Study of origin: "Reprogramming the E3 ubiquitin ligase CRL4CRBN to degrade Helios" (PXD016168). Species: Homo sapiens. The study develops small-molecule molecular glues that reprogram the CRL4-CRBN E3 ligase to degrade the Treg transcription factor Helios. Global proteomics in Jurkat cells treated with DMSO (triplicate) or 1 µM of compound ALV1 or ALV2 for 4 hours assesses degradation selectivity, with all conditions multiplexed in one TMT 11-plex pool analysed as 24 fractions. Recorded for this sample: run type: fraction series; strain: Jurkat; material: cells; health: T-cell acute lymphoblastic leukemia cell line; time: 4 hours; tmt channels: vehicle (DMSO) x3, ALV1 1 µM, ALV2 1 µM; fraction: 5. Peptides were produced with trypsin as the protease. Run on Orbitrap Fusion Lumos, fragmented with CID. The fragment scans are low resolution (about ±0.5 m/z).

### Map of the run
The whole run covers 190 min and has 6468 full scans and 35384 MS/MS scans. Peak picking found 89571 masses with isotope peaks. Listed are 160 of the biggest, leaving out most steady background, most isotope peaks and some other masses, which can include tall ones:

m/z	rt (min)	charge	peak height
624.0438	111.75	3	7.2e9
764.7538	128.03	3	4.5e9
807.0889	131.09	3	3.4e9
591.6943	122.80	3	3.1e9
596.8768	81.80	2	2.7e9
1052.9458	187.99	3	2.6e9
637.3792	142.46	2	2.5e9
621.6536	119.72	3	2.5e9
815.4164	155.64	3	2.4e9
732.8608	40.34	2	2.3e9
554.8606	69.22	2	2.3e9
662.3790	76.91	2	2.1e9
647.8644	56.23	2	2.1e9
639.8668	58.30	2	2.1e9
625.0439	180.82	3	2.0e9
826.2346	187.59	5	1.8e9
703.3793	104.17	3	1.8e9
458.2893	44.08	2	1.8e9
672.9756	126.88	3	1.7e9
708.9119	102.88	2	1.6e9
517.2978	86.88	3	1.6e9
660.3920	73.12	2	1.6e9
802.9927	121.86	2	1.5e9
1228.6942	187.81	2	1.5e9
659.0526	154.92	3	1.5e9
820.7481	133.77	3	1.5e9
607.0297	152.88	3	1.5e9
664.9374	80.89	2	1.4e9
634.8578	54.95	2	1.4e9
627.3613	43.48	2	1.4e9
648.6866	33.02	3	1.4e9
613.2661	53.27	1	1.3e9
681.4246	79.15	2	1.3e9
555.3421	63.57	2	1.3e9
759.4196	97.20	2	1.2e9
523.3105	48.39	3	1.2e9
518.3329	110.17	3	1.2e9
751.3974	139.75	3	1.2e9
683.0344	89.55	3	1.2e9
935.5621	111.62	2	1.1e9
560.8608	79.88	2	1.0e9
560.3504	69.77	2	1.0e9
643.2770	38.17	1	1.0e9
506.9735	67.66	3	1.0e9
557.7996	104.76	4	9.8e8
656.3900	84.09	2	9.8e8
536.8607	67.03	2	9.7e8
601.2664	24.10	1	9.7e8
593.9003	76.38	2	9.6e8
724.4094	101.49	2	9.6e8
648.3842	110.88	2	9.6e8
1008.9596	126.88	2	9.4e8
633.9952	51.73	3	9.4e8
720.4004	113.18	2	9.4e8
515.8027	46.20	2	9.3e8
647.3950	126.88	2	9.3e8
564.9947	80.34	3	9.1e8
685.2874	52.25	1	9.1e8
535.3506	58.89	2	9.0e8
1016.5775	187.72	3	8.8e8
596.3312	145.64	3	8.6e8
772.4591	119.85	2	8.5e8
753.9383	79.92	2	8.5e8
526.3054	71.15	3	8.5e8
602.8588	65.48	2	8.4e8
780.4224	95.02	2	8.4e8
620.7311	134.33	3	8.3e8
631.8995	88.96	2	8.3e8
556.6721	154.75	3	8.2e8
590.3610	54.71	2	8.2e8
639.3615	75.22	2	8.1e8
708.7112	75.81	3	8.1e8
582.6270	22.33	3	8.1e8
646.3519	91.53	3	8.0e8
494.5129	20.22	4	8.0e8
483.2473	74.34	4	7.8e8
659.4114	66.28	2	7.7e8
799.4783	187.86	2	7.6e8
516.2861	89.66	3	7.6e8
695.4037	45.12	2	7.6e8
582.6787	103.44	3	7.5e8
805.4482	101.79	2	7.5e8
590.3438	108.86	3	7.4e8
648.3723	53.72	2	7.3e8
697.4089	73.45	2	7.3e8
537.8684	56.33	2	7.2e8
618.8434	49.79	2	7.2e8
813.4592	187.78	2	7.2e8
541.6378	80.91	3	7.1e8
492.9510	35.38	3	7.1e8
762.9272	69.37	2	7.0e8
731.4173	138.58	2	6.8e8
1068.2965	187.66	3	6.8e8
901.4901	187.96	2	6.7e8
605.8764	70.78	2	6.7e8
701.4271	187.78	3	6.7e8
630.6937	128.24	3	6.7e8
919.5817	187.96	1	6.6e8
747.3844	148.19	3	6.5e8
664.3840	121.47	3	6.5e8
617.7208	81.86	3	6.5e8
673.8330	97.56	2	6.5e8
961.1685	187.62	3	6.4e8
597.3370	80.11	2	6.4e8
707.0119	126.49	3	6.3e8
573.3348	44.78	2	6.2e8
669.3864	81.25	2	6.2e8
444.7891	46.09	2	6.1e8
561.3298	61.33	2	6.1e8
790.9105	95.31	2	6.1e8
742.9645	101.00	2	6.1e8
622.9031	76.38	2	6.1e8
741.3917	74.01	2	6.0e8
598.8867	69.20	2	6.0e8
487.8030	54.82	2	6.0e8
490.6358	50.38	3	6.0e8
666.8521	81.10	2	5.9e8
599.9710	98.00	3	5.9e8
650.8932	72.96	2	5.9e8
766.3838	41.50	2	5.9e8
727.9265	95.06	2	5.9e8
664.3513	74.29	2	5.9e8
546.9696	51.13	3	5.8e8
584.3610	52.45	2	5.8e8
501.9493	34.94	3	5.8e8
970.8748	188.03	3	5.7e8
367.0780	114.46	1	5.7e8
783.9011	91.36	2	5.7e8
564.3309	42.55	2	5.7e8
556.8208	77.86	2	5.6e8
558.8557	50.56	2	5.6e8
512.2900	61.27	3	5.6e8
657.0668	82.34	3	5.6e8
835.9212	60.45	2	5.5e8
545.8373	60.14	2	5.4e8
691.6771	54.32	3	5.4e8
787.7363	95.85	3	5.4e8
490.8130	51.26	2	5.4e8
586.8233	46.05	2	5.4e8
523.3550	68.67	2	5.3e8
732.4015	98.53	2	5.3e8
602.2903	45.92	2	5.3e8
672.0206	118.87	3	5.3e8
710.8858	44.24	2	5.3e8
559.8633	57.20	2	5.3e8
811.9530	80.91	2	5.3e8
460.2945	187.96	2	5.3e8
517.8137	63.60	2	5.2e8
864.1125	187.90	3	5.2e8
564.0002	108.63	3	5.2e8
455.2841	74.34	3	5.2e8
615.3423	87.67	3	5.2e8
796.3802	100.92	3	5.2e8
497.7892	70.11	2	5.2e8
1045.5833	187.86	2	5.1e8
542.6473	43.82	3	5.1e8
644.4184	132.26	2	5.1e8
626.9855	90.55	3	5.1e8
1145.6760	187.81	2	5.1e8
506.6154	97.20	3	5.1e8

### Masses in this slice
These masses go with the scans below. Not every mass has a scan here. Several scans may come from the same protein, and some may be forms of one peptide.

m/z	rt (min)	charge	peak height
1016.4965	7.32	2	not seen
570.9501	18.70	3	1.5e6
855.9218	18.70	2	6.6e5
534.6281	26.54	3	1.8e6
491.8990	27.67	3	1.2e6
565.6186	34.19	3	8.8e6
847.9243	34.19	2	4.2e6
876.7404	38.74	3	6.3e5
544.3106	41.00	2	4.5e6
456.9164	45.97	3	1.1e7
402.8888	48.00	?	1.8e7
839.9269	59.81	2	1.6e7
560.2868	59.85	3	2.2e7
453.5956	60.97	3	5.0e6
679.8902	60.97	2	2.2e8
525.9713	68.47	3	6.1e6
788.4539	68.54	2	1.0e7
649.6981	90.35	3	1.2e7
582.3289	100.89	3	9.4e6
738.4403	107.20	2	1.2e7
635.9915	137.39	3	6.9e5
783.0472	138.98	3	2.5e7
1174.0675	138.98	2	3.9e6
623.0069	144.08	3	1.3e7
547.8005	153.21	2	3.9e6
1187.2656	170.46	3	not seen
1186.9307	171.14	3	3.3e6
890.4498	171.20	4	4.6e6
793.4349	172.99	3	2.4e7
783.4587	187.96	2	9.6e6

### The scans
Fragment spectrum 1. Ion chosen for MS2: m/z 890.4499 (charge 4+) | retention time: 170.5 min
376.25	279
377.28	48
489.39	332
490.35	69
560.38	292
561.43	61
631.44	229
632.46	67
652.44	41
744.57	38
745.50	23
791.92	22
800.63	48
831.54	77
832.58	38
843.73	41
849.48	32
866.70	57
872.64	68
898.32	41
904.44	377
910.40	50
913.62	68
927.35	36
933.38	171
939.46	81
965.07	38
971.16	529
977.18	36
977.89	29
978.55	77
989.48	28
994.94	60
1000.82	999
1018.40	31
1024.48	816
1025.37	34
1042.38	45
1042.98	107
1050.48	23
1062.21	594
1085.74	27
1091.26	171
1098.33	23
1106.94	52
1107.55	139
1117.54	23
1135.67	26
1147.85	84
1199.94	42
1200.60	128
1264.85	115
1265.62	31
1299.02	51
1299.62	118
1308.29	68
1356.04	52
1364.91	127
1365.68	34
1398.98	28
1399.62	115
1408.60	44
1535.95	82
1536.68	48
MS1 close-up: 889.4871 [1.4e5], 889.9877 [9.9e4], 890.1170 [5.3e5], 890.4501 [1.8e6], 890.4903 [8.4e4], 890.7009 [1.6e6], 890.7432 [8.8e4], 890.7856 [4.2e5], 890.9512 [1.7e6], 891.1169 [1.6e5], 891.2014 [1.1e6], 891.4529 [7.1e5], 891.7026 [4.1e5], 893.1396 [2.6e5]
Fragment matches: 376.25 y1; 489.39 y2; 560.38 y3; 631.44 y4; 744.57 y5; 831.54 y6; 989.48 y16 2+; 1536.68 y25 2+; 1050.48 b8; 913.62 b14 2+; 977.89 b15 2+; 1042.98 b16 2+; 1106.94 b17 2+; 1135.67 b18 2+; 1199.94 b19 2+; 1264.85 b20 2+; 1308.29 b21 2+; 1364.91 b22 2+; 1535.95 b26 2+; 1062.21 y17-H2O 2+; 904.44 b14-H2O 2+; 1299.02 b21-H2O 2+; 1024.48 y25 3+ or b26 3+; 1399.62 b23-NH3 2+ or b23-H2O 2+; 377.28 y1 isotope; 490.35 y2 isotope; 561.43 y3 isotope; 632.46 y4 isotope; 745.50 y5 isotope; 832.58 y6 isotope
ID: [TMT6plex]-GLSASYLEPDRYDEEEEGEESISLAAIK[TMT6plex] (prob. 99%)
Source protein: RNA polymerase-associated protein LEO1 (LEO1, Q8WVC0)

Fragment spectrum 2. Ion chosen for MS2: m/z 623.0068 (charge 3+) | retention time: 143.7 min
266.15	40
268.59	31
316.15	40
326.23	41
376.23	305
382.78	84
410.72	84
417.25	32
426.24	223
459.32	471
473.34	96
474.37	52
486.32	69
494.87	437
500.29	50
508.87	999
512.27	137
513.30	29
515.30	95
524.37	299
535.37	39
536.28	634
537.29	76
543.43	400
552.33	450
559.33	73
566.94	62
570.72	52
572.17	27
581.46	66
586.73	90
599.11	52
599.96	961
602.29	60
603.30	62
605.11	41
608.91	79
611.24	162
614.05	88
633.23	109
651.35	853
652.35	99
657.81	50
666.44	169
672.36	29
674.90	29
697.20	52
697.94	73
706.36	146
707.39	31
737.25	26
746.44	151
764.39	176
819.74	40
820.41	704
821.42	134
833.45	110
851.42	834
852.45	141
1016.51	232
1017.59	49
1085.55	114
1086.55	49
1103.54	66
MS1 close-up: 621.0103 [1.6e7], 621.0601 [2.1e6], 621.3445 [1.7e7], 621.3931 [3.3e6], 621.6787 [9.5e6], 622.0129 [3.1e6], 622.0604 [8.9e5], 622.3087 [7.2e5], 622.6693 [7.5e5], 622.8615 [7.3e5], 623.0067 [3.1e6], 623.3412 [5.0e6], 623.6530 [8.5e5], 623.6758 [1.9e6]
Fragment matches: 376.23 y1; 536.28 y2; 268.59 y2 2+; 651.35 y3; 326.23 y3 2+; 764.39 y4; 382.78 y4 2+; 851.42 y5; 426.24 y5 2+; 524.37 y7 2+; 581.46 y8 2+; 559.33 b3; 706.36 b4; 820.41 b5; 410.72 b5 2+; 459.32 b6 2+; 1016.51 b7; 508.87 b7 2+; 1103.54 b8; 552.33 b8 2+; 608.91 b9 2+; 666.44 b10 2+; 633.23 y3-H2O; 833.45 y5-H2O; 515.30 y7-H2O 2+; 1085.55 b8-H2O; 543.43 b8-H2O 2+; 599.96 b9-H2O 2+; 746.44 b11 2+ or y4-H2O; 537.29 y2 isotope; 652.35 y3 isotope; 707.39 b4 isotope; 821.42 b5 isotope; 852.45 y5 isotope; 1017.59 b7 isotope
ID: [TMT6plex]-SELFNPVSLDC[Carbamidomethyl]K[TMT6plex] (prob. 99%)
Source protein: DNA-directed RNA polymerase II subunit GRINL1A (POLR2M, P0CAP2)

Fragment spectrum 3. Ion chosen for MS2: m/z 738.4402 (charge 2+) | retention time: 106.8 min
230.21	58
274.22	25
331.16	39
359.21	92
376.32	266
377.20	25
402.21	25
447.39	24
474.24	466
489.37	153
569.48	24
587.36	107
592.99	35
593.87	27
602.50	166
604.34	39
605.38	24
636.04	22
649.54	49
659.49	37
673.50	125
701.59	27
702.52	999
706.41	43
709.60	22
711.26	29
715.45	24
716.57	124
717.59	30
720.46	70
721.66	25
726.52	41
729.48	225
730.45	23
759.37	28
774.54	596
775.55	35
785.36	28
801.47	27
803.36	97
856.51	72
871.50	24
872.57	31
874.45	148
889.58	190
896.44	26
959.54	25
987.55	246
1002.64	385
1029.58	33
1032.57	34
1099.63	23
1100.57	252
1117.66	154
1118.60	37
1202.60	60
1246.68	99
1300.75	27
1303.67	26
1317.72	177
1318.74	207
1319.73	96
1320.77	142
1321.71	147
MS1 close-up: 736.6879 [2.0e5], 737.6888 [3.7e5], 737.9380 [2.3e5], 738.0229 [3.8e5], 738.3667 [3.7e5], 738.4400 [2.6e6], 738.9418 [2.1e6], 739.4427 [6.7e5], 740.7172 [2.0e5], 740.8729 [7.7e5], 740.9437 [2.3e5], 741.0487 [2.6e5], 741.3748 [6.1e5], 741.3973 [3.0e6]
Fragment matches: 376.32 y1; 489.37 y2; 602.50 y3; 673.50 y4; 774.54 y5; 889.58 y6; 1002.64 y7; 1117.66 y8; 359.21 b1; 474.24 b2; 587.36 b3; 702.52 b4; 803.36 b5; 874.45 b6; 987.55 b7; 1100.57 b8; 871.50 y6-H2O; 872.57 y6-NH3; 1099.63 y8-H2O; 785.36 b5-H2O; 856.51 b6-H2O; 331.16 a1; 959.54 a7; 729.48 precursor-H2O 2+; 377.20 y1 isotope; 775.55 y5 isotope; 1118.60 y8 isotope
ID: [TMT6plex]-EDIDTALLK[TMT6plex] (prob. 99%)
Source protein: Transforming growth factor-beta receptor-associated protein 1 (TGFBRAP1, Q8WUH2)

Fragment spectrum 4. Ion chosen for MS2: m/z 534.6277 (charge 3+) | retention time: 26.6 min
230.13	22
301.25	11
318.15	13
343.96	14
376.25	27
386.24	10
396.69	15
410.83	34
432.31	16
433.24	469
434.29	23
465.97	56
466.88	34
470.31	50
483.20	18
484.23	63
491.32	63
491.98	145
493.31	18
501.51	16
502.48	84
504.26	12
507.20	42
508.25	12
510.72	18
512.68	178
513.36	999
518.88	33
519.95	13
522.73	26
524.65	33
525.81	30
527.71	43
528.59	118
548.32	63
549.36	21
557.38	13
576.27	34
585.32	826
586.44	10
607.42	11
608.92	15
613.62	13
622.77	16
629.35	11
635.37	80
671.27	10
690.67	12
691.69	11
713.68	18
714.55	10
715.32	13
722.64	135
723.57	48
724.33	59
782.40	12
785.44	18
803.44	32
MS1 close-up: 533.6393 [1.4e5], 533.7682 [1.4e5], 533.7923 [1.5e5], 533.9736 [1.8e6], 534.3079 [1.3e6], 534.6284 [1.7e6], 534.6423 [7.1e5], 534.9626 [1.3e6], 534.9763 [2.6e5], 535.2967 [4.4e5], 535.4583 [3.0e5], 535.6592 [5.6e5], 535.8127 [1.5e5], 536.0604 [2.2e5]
Fragment matches: 376.25 y1; 433.24 y2; 548.32 y3; 635.37 y4; 410.83 b5 2+; 484.23 b6 2+; 527.71 b7 2+; 585.32 b8 2+; 803.44 b5-NH3; 528.59 precursor-H2O 3+; 434.29 y2 isotope; 549.36 y3 isotope
ID: [TMT6plex]-RPYSSFSN[Deamidated]GK[TMT6plex] (prob. 99%)
Source protein: Chromodomain-helicase-DNA-binding protein 1 (CHD1, O14646)

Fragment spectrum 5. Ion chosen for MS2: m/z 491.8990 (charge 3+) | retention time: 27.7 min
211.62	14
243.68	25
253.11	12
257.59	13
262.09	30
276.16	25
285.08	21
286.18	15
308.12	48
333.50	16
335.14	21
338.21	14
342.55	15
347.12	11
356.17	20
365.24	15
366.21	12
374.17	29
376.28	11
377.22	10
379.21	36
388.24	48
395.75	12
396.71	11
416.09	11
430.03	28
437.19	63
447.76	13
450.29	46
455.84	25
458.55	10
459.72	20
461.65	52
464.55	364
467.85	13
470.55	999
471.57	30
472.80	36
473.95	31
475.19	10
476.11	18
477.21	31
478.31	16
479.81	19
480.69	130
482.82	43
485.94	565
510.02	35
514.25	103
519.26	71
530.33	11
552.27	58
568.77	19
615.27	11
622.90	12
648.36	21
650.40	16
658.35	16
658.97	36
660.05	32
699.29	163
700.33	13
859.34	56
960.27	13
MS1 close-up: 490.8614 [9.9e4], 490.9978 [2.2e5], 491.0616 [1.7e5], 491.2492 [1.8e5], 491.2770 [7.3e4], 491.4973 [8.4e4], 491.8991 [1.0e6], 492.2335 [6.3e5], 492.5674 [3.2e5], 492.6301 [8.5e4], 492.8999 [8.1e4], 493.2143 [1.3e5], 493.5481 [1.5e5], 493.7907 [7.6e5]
Fragment matches: 437.19 y3; 552.27 y4; 699.29 y5; 859.34 y6; 480.69 y7 2+; 514.25 b2; 308.12 b3 2+; 388.24 b4 2+; 461.65 b5 2+; 519.26 b6 2+; 379.21 b4-H2O 2+; 485.94 precursor-H2O 3+; 700.33 y5 isotope
ID: [TMT6plex]-M[Oxidation]HTC[Carbamidomethyl]FDVYR (prob. 99%)
Source protein: Exostosin-2 (EXT2, Q93063)

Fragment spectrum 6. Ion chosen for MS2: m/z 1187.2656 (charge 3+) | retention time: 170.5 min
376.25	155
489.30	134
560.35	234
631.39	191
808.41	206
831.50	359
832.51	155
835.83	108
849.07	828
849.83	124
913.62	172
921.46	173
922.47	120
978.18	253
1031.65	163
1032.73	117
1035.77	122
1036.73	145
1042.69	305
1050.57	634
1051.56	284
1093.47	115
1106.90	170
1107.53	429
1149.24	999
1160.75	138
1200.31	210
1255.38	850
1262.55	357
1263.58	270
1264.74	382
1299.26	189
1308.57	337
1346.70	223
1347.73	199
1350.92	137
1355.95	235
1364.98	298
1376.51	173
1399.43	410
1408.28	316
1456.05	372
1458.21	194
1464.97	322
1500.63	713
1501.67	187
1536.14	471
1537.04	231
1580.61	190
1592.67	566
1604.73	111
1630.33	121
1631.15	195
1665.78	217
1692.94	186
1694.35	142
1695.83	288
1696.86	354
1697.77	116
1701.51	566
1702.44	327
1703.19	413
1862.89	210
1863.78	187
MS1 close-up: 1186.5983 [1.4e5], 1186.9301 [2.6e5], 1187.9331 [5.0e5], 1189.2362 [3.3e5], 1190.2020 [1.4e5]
Fragment matches: 376.25 y1; 489.30 y2; 560.35 y3; 631.39 y4; 831.50 y6; 1031.65 y8; 1160.75 y9; 1346.70 y11; 1604.73 y13; 1862.89 y15; 1149.24 y18 2+; 1255.38 y20 2+; 1376.51 y22 2+; 1580.61 y26 2+; 808.41 b6; 921.46 b7; 1050.57 b8; 1262.55 b10; 1696.86 b13; 849.07 b13 2+; 913.62 b14 2+; 978.18 b15 2+; 1042.69 b16 2+; 1106.90 b17 2+; 1200.31 b19 2+; 1264.74 b20 2+; 1308.57 b21 2+; 1364.98 b22 2+; 1408.28 b23 2+; 1464.97 b24 2+; 1500.63 b25 2+; 1536.14 b26 2+; 1592.67 b27 2+; 1299.26 b21-H2O 2+; 832.51 y6 isotope; 922.47 b7 isotope; 1032.73 y8 isotope; 1051.56 b8 isotope; 1263.58 b10 isotope; 1347.73 y11 isotope; 1697.77 b13 isotope; 1863.78 y15 isotope
ID: [TMT6plex]-GLSASYLEPDRYDEEEEGEESISLAAIK[TMT6plex] isolated at M+1 (prob. 99%)
Source protein: RNA polymerase-associated protein LEO1 (LEO1, Q8WVC0)

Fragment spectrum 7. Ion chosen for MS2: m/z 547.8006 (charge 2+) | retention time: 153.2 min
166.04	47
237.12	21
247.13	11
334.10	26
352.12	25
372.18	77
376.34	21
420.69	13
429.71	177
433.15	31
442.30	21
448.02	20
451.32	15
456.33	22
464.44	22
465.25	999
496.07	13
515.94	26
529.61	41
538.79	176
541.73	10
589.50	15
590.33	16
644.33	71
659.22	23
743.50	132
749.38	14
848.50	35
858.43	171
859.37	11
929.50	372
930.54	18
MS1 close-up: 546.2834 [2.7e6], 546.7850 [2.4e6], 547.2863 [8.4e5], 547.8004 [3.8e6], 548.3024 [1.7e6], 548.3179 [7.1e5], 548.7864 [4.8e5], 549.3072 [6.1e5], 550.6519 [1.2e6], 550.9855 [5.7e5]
Fragment matches: 166.04 y1; 237.12 y2; 352.12 y3; 442.30 b2; 644.33 b4; 743.50 b5; 858.43 b6; 929.50 b7; 334.10 y3-H2O; 433.15 y4-H2O; 538.79 precursor-H2O 2+; 859.37 b6 isotope; 930.54 b7 isotope
ID: [TMT6plex]-VLSDVDAF (prob. 99%)
Source protein: Exportin-5 (XPO5, Q9HAV4)

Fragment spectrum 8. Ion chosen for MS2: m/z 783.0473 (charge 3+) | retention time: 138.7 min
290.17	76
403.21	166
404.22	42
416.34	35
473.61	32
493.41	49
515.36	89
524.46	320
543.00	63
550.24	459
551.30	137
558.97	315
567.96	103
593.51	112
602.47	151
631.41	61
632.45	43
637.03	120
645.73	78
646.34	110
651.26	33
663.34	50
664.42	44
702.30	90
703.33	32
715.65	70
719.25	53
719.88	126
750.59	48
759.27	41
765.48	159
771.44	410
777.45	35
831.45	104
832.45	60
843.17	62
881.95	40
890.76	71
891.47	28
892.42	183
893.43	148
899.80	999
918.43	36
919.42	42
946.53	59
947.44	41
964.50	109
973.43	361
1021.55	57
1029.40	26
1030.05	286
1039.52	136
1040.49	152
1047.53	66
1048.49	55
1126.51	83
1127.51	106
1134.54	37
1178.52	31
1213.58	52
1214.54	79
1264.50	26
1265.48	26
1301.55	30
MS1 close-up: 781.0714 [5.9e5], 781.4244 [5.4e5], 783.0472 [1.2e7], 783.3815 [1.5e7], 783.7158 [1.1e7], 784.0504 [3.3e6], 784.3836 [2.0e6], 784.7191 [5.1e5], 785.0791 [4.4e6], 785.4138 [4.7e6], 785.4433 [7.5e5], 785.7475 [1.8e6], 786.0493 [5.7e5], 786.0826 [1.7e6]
Fragment matches: 290.17 y2; 403.21 y3; 550.24 y4; 663.34 y5; 777.45 y6; 892.42 y7; 1039.52 y8; 1126.51 y9; 1213.58 y10; 416.34 b2; 631.41 b4; 702.30 b5; 831.45 b6; 946.53 b7; 1047.53 b8; 524.46 b8 2+; 1134.54 b9; 567.96 b9 2+; 899.80 b15 2+; 973.43 b16 2+; 646.34 y5-NH3; 1021.55 y8-H2O; 558.97 b9-H2O 2+; 602.47 b10-H2O 2+; 645.73 b11-H2O 2+; 918.43 a7; 404.22 y3 isotope; 551.30 y4 isotope; 703.33 b5 isotope; 832.45 b6 isotope; 947.44 b7 isotope; 1048.49 b8 isotope
ID: [TMT6plex]-VSSQAEDTSSSFDNLFIDR (prob. 99%)
Source protein: DNA-directed RNA polymerase II subunit GRINL1A (POLR2M, P0CAP2)

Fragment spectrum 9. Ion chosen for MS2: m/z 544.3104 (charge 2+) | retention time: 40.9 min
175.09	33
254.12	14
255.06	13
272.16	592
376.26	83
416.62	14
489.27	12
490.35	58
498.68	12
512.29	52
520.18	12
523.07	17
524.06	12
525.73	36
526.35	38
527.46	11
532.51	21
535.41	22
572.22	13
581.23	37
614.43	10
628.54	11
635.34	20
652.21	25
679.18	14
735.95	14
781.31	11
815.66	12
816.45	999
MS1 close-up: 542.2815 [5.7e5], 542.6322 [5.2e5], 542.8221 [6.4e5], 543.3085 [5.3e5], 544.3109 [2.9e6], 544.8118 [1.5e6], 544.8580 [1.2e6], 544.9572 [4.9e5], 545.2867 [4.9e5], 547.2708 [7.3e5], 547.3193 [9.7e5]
Fragment matches: 175.09 y1; 272.16 y2; 816.45 b5; 535.41 precursor-H2O 2+
ID: [TMT6plex]-MIINDPR (prob. 60%)

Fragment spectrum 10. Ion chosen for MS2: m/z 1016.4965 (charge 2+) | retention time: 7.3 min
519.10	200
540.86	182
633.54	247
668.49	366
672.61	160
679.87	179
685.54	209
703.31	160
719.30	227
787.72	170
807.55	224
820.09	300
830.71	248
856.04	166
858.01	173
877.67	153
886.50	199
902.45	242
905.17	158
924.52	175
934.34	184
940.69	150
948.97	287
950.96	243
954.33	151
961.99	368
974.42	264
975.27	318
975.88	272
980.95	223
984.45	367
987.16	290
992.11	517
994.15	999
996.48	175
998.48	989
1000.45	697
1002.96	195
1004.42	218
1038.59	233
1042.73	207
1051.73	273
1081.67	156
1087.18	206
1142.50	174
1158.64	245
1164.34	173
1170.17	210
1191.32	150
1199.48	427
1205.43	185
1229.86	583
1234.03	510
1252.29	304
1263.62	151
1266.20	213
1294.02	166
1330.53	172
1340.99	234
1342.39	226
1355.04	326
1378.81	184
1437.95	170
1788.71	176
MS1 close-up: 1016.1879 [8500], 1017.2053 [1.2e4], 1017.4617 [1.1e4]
Fragment matches: none
ID: no confident match

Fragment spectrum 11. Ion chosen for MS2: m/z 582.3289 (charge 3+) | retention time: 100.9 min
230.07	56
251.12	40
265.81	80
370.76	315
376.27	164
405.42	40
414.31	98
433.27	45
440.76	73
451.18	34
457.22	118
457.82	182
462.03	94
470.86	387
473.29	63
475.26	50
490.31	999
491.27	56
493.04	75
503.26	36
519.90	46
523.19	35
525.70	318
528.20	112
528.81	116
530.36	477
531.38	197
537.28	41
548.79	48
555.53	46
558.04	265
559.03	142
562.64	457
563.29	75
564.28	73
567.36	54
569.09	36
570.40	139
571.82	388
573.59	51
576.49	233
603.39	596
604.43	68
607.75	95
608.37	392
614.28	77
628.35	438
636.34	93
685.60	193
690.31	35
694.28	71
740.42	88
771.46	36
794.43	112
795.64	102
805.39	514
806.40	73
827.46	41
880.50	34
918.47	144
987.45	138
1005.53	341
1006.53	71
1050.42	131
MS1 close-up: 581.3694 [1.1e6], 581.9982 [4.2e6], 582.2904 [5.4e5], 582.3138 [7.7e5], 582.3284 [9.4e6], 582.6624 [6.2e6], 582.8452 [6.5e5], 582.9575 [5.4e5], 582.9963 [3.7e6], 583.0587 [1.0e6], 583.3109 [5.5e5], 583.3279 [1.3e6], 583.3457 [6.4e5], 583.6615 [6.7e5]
Fragment matches: 376.27 y1; 490.31 y2; 603.39 y3; 740.42 y4; 370.76 y4 2+; 827.46 y5; 414.31 y5 2+; 470.86 y6 2+; 528.20 y7 2+; 690.31 b4; 805.39 b5; 918.47 b6; 1005.53 b7; 503.26 b7 2+; 571.82 b8 2+; 628.35 b9 2+; 473.29 y2-NH3; 462.03 y6-H2O 2+; 987.45 b7-H2O; 685.60 b10 2+ or y10-NH3 2+; 576.49 precursor-H2O 3+; 491.27 y2 isotope; 604.43 y3 isotope; 806.40 b5 isotope; 1006.53 b7 isotope
ID: [TMT6plex]-ESLMDLSHLNK[TMT6plex] (prob. 99%)
Source protein: Zinc finger protein 655 (ZNF655, Q8N720)

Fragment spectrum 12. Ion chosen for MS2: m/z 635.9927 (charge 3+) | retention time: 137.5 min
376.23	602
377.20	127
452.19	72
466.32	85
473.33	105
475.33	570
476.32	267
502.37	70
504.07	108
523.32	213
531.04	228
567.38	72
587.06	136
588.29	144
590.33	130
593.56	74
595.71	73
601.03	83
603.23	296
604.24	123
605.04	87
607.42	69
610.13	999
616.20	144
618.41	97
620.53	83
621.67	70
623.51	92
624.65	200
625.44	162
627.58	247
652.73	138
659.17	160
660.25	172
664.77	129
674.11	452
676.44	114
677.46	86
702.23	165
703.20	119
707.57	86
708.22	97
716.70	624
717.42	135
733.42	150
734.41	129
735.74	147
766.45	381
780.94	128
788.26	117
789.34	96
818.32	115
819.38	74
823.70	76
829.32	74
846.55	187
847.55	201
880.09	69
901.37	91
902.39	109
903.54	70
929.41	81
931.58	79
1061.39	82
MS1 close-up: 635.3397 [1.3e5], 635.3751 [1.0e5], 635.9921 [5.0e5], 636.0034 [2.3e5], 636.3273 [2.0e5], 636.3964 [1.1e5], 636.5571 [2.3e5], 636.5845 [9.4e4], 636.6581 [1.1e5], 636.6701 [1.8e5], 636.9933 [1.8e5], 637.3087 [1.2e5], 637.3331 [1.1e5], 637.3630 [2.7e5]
Fragment matches: 376.23 y1; 475.33 y2; 588.29 y3; 652.73 y9 2+; 702.23 y10 2+; 823.70 y12 2+; 504.07 b4; 603.23 b5; 717.42 b6; 788.26 b7; 901.37 b8; 1061.39 b9; 716.70 b12 2+ or y4; 377.20 y1 isotope; 604.24 b5 isotope
ID: [Acetyl]-AM[Oxidation]DQVNALC[Carbamidomethyl]EQLVK[TMT6plex] (prob. 99%)
Source protein: Exportin-5 (XPO5, Q9HAV4)

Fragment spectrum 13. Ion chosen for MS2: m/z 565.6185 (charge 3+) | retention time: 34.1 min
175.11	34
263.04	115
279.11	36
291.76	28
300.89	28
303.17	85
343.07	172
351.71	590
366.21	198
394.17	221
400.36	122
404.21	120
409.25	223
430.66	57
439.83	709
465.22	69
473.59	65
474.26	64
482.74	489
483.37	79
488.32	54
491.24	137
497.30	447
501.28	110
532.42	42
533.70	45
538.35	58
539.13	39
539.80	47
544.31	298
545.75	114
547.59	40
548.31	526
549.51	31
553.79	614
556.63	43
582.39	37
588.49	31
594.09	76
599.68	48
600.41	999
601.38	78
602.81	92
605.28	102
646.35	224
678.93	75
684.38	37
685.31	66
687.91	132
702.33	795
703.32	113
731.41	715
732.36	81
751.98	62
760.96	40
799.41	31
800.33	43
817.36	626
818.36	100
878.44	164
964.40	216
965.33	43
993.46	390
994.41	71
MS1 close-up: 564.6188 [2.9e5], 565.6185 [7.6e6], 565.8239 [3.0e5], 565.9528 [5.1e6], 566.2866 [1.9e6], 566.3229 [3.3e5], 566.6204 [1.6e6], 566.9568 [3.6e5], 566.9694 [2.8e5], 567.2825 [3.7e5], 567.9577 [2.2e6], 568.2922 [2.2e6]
Fragment matches: 175.11 y1; 303.17 y2; 404.21 y3; 491.24 y4; 605.28 y5; 702.33 y6; 351.71 y6 2+; 817.36 y7; 409.25 y7 2+; 964.40 y8; 482.74 y8 2+; 548.31 y9 2+; 501.28 b3; 600.41 b4; 731.41 b5; 366.21 b5 2+; 878.44 b6; 439.83 b6 2+; 993.46 b7; 497.30 b7 2+; 545.75 b8 2+; 602.81 b9 2+; 646.35 b10 2+; 760.96 b12 2+; 685.31 y6-NH3; 800.33 y7-NH3; 582.39 b4-H2O; 488.32 b7-H2O 2+; 687.91 b11-H2O 2+; 751.98 b12-H2O 2+; 400.36 b2 or y7-H2O 2+; 601.38 b4 isotope; 703.32 y6 isotope; 732.36 b5 isotope; 818.36 y7 isotope; 965.33 y8 isotope; 994.41 b7 isotope
ID: [TMT6plex]-AVTVMM[Oxidation]DPNSTQR (prob. 99%)
Source protein: Exportin-5 (XPO5, Q9HAV4)

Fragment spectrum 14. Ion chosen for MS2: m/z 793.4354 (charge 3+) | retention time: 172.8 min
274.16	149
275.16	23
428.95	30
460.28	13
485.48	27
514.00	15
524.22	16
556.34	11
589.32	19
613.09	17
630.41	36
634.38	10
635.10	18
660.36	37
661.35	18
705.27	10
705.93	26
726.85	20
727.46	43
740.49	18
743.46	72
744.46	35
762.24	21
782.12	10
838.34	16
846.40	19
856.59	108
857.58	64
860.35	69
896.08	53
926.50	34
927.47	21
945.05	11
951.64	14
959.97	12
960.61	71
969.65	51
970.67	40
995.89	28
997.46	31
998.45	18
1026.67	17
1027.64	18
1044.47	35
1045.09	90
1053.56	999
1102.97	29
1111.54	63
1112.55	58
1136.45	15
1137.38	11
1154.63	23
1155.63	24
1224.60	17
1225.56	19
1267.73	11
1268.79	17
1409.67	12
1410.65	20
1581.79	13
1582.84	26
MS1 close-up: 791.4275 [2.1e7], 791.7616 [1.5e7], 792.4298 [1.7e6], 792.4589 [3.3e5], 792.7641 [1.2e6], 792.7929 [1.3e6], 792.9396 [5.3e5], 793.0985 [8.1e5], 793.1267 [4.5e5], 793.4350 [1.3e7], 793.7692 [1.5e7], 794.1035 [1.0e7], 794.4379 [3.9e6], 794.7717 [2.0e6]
Fragment matches: 274.16 y2; 660.36 y6; 926.50 y8; 997.46 y9; 1111.54 y10; 1224.60 y11; 1409.67 y13; 630.41 b4; 743.46 b5; 856.59 b6; 969.65 b7; 1026.67 b8; 1154.63 b9; 661.35 y6 isotope; 744.46 b5 isotope; 857.58 b6 isotope; 927.47 y8 isotope; 998.45 y9 isotope
ID: [TMT6plex]-LSAELLLGQLNAEHAEADVR (prob. 99%)
Source protein: TGF-beta-activated kinase 1 and MAP3K7-binding protein 1 (TAB1, Q15750)

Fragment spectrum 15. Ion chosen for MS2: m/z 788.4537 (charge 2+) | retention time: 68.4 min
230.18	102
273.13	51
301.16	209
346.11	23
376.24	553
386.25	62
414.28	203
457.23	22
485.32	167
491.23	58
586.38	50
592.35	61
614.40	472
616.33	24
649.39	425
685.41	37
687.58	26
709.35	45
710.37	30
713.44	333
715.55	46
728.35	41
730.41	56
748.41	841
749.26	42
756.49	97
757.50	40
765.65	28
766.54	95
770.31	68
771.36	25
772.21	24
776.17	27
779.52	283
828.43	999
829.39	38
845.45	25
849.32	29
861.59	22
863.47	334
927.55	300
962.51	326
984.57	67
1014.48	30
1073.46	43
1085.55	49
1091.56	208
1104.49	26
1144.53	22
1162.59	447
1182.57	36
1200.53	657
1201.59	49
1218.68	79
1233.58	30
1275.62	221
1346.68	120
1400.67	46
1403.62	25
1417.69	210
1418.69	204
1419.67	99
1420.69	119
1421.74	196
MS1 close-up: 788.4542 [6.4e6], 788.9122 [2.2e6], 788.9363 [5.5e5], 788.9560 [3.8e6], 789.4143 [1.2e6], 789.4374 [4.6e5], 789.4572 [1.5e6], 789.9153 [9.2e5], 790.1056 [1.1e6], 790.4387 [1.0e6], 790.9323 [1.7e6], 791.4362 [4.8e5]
Fragment matches: 376.24 y1; 491.23 y2; 592.35 y3; 649.39 y4; 748.41 y5; 863.47 y6; 962.51 y7; 1091.56 y8; 1162.59 y9; 1275.62 y10; 301.16 b1; 414.28 b2; 485.32 b3; 614.40 b4; 713.44 b5; 828.43 b6; 927.55 b7; 984.57 b8; 1085.55 b9; 1200.53 b10; 730.41 y5-H2O; 845.45 y6-H2O; 1073.46 y8-H2O; 1144.53 y9-H2O; 1182.57 b10-H2O; 273.13 a1; 386.25 a2; 457.23 a3; 586.38 a4; 685.41 a5; 779.52 precursor-H2O 2+; 749.26 y5 isotope; 829.39 b6 isotope; 1201.59 b10 isotope
ID: [TMT6plex]-AIAEVDVGTDK[TMT6plex] (prob. 99%)
Source protein: DNA-directed RNA polymerase II subunit GRINL1A (POLR2M, P0CAP2)

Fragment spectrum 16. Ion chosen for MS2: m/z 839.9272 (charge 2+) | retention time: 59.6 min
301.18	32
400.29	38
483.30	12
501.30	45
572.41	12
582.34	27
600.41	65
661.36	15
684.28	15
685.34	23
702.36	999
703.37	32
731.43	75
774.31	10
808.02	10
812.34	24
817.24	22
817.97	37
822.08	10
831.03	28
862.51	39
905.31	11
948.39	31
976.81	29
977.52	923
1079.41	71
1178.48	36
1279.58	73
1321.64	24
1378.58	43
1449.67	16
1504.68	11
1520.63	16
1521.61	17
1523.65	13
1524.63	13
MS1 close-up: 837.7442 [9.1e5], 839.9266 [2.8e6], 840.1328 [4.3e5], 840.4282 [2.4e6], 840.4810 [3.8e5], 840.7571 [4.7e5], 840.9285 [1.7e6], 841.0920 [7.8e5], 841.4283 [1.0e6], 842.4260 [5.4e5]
Relative to scan 13, this peptide measures about 15.99 Da lighter. Shared peaks include scan 13's b3, b4, b5, y6 and y7. Shifted by that mass: scan 13's b6 to 862.51, b7 to 977.52, y8 to 948.39.
Fragment matches: 702.36 y6; 817.24 y7; 948.39 y8; 1079.41 y9; 1178.48 y10; 1279.58 y11; 1378.58 y12; 301.18 b1; 400.29 b2; 501.30 b3; 600.41 b4; 731.43 b5; 862.51 b6; 977.52 b7; 1504.68 b12; 684.28 y6-H2O; 685.34 y6-NH3; 483.30 b3-H2O; 582.34 b4-H2O; 831.03 precursor-H2O 2+
ID: [TMT6plex]-AVTVMMDPNSTQR (prob. 99%)
Source protein: Exportin-5 (XPO5, Q9HAV4)

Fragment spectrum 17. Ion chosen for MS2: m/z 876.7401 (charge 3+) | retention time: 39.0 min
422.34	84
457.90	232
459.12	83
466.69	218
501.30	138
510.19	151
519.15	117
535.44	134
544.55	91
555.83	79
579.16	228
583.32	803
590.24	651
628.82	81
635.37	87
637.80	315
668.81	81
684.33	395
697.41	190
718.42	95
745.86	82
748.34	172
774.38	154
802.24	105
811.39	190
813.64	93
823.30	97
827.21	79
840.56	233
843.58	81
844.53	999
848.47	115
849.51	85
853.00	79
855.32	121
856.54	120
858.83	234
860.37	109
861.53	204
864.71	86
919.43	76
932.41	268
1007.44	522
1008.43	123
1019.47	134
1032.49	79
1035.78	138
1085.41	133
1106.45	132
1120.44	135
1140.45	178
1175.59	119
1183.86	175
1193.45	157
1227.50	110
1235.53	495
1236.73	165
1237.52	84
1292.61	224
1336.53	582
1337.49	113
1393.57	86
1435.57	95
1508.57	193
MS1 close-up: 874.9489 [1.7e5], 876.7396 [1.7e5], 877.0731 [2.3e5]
Fragment matches: 583.32 y5; 684.33 y6; 844.53 y7; 1007.44 y8; 1120.44 y9; 1235.53 y10; 1336.53 y11; 668.81 y11 2+; 1435.57 y12; 718.42 y12 2+; 519.15 b3; 590.24 b4; 774.38 b6; 861.53 b7; 932.41 b8; 1019.47 b9; 1106.45 b10; 1193.45 b11; 1292.61 b12; 1393.57 b13; 697.41 b13 2+; 1508.57 b14; 811.39 b15 2+; 1140.45 b20 2+; 1227.50 b22 2+; 827.21 y7-NH3; 637.80 b12-H2O 2+; 745.86 b14-H2O 2+; 1008.43 y8 isotope; 1337.49 y11 isotope
ID: [TMT6plex]-DSSAPSSASSSVTDLYC[Carbamidomethyl]TPHSSR (prob. 99%)
Source protein: Isoform 3 of COP9 signalosome complex subunit 1 (GPS1, Q13098-6)

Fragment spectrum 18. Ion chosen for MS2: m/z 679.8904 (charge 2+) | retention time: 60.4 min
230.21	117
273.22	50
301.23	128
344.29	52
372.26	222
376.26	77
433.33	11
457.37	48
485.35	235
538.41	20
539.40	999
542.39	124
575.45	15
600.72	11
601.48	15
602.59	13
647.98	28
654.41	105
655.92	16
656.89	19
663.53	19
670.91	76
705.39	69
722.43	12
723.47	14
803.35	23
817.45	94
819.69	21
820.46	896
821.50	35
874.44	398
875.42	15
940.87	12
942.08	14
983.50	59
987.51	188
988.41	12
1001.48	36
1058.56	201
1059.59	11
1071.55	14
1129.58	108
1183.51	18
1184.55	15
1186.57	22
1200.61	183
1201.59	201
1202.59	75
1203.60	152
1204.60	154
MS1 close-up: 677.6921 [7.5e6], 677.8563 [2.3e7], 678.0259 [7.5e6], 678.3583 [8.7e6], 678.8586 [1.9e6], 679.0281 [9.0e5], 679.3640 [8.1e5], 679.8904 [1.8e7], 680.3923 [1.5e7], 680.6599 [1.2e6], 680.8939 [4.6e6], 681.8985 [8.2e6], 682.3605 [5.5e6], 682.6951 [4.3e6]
Fragment matches: 376.26 y1; 539.40 y2; 654.41 y3; 817.45 y4; 874.44 y5; 987.51 y6; 1058.56 y7; 301.23 b1; 372.26 b2; 485.35 b3; 542.39 b4; 705.39 b5; 820.46 b6; 983.50 b7; 273.22 a1; 344.29 a2; 457.37 a3; 670.91 precursor-H2O 2+; 821.50 b6 isotope; 875.42 y5 isotope; 988.41 y6 isotope; 1059.59 y7 isotope
ID: [TMT6plex]-AALGYDYK[TMT6plex] (prob. 99%)
Source protein: Hematopoietic lineage cell-specific protein (HCLS1, P14317)

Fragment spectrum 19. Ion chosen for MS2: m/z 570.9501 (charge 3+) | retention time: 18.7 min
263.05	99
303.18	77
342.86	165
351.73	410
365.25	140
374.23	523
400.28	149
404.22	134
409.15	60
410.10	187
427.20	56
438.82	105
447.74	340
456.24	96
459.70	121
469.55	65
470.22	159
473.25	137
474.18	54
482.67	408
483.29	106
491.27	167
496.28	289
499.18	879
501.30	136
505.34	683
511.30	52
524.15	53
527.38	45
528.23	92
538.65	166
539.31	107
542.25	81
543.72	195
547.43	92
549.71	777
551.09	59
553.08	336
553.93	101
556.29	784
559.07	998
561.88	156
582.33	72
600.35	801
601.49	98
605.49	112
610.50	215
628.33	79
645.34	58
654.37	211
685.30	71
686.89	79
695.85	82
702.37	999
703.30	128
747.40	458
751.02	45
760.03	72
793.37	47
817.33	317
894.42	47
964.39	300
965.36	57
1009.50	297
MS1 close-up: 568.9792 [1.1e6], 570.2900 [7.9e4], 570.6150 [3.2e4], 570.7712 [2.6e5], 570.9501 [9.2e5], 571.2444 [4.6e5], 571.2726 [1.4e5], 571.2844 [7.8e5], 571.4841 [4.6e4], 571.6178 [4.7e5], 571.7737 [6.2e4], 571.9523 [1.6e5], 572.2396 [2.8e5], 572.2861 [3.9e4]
Against scan 13, the neutral mass is about 15.99 Da heavier. Shared peaks include scan 13's y3, y4, y6, y6 2+, y7, y7 2+, y8 and y8 2+. Shifted by that mass, divided by the ion's charge: that scan's b5 to 747.40, b6 to 894.42, b6 2+ to 447.74, b7 to 1009.50, b7 2+ to 505.34.
Fragment matches: 303.18 y2; 404.22 y3; 491.27 y4; 702.37 y6; 351.73 y6 2+; 817.33 y7; 409.15 y7 2+; 964.39 y8; 482.67 y8 2+; 556.29 y9 2+; 400.28 b2; 501.30 b3; 600.35 b4; 747.40 b5; 894.42 b6; 447.74 b6 2+; 1009.50 b7; 505.34 b7 2+; 654.37 b10 2+; 685.30 y6-NH3; 582.33 b4-H2O; 438.82 b6-H2O 2+; 496.28 b7-H2O 2+; 645.34 b10-H2O 2+; 695.85 b11-H2O 2+; 760.03 b12-H2O 2+; 473.25 y4-H2O or a3; 601.49 b4 isotope; 703.30 y6 isotope; 965.36 y8 isotope
ID: [TMT6plex]-AVTVM[Oxidation]M[Oxidation]DPNSTQR (prob. 99%)
Source protein: Exportin-5 (XPO5, Q9HAV4)

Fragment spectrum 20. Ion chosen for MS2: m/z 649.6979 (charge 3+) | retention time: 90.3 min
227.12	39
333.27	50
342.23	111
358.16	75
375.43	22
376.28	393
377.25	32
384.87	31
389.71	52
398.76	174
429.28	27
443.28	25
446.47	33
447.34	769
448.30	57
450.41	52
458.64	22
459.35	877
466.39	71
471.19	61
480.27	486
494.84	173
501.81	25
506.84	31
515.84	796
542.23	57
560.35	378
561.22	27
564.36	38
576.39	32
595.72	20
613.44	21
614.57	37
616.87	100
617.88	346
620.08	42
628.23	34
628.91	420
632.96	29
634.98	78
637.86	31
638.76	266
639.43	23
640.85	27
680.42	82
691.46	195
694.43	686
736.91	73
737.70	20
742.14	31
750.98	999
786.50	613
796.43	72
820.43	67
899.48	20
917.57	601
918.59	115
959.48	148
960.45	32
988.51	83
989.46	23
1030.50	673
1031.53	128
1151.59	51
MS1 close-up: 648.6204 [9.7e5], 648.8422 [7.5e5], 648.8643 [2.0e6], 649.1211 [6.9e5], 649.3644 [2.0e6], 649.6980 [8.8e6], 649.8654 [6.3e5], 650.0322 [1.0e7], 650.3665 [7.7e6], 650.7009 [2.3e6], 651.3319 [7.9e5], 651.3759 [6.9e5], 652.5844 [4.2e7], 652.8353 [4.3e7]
Fragment matches: 376.28 y1; 447.34 y2; 560.35 y3; 691.46 y4; 820.43 y5; 917.57 y6; 459.35 y6 2+; 988.51 y7; 494.84 y7 2+; 1151.59 y8; 576.39 y8 2+; 632.96 y9 2+; 342.23 b4 2+; 796.43 b5; 398.76 b5 2+; 959.48 b6; 480.27 b6 2+; 1030.50 b7; 515.84 b7 2+; 628.91 b9 2+; 694.43 b10 2+; 750.98 b11 2+; 786.50 b12 2+; 429.28 y2-H2O; 899.48 y6-H2O; 377.25 y1 isotope; 448.30 y2 isotope; 561.22 y3 isotope; 918.59 y6 isotope; 960.45 b6 isotope; 989.46 y7 isotope; 1031.53 b7 isotope
ID: [TMT6plex]-THNTLYAPEMLAK[TMT6plex] (prob. 99%)
Source protein: Exportin-5 (XPO5, Q9HAV4)

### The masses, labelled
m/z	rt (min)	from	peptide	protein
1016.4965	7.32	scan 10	unlabelled	-
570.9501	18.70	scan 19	[TMT6plex]-AVTVM[Oxidation]M[Oxidation]DPNSTQR	XPO5
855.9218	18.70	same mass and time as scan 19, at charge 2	[TMT6plex]-AVTVM[Oxidation]M[Oxidation]DPNSTQR	XPO5
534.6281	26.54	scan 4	[TMT6plex]-RPYSSFSN[Deamidated]GK[TMT6plex]	CHD1
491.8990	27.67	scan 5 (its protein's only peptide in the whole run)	[TMT6plex]-M[Oxidation]HTC[Carbamidomethyl]FDVYR	EXT2 (rests on one peptide)
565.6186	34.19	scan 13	[TMT6plex]-AVTVMM[Oxidation]DPNSTQR	XPO5
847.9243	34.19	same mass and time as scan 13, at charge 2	[TMT6plex]-AVTVMM[Oxidation]DPNSTQR	XPO5
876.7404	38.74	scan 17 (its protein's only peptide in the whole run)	[TMT6plex]-DSSAPSSASSSVTDLYC[Carbamidomethyl]TPHSSR	GPS1 (rests on one peptide)
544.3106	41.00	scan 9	[TMT6plex]-MIINDPR (uncertain)	-
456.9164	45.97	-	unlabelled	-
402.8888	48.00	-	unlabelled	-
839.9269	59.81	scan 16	[TMT6plex]-AVTVMMDPNSTQR	XPO5
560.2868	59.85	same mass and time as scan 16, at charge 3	[TMT6plex]-AVTVMMDPNSTQR	XPO5
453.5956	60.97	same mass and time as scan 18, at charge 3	[TMT6plex]-AALGYDYK[TMT6plex]	HCLS1
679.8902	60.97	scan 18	[TMT6plex]-AALGYDYK[TMT6plex]	HCLS1
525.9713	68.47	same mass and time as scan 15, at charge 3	[TMT6plex]-AIAEVDVGTDK[TMT6plex]	POLR2M
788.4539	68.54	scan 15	[TMT6plex]-AIAEVDVGTDK[TMT6plex]	POLR2M
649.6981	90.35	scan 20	[TMT6plex]-THNTLYAPEMLAK[TMT6plex]	XPO5
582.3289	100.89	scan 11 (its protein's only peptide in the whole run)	[TMT6plex]-ESLMDLSHLNK[TMT6plex]	ZNF655 (rests on one peptide)
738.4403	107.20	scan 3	[TMT6plex]-EDIDTALLK[TMT6plex]	TGFBRAP1
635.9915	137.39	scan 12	[Acetyl]-AM[Oxidation]DQVNALC[Carbamidomethyl]EQLVK[TMT6plex]	XPO5
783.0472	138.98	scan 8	[TMT6plex]-VSSQAEDTSSSFDNLFIDR	POLR2M
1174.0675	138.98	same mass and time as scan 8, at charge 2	[TMT6plex]-VSSQAEDTSSSFDNLFIDR	POLR2M
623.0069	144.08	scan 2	[TMT6plex]-SELFNPVSLDC[Carbamidomethyl]K[TMT6plex]	POLR2M
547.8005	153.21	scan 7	[TMT6plex]-VLSDVDAF	XPO5
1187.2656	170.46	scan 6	[TMT6plex]-GLSASYLEPDRYDEEEEGEESISLAAIK[TMT6plex] isolated at M+1	LEO1
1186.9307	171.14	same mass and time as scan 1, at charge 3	[TMT6plex]-GLSASYLEPDRYDEEEEGEESISLAAIK[TMT6plex]	LEO1
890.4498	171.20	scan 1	[TMT6plex]-GLSASYLEPDRYDEEEEGEESISLAAIK[TMT6plex]	LEO1
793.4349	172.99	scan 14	[TMT6plex]-LSAELLLGQLNAEHAEADVR	TAB1
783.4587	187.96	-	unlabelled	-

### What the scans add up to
- Scans 2, 8 and 15: 3 peptides of DNA-directed RNA polymerase II subunit GRINL1A (POLR2M, P0CAP2). These scans cover residues 72-83, 88-98 and 177-195 of its 368 residues.
- Scans 7, 12, 13, 16, 19 and 20: 4 peptides of Exportin-5 (XPO5, Q9HAV4). These scans cover residues 2-28, 688-695 and 782-794 of its 1204 residues.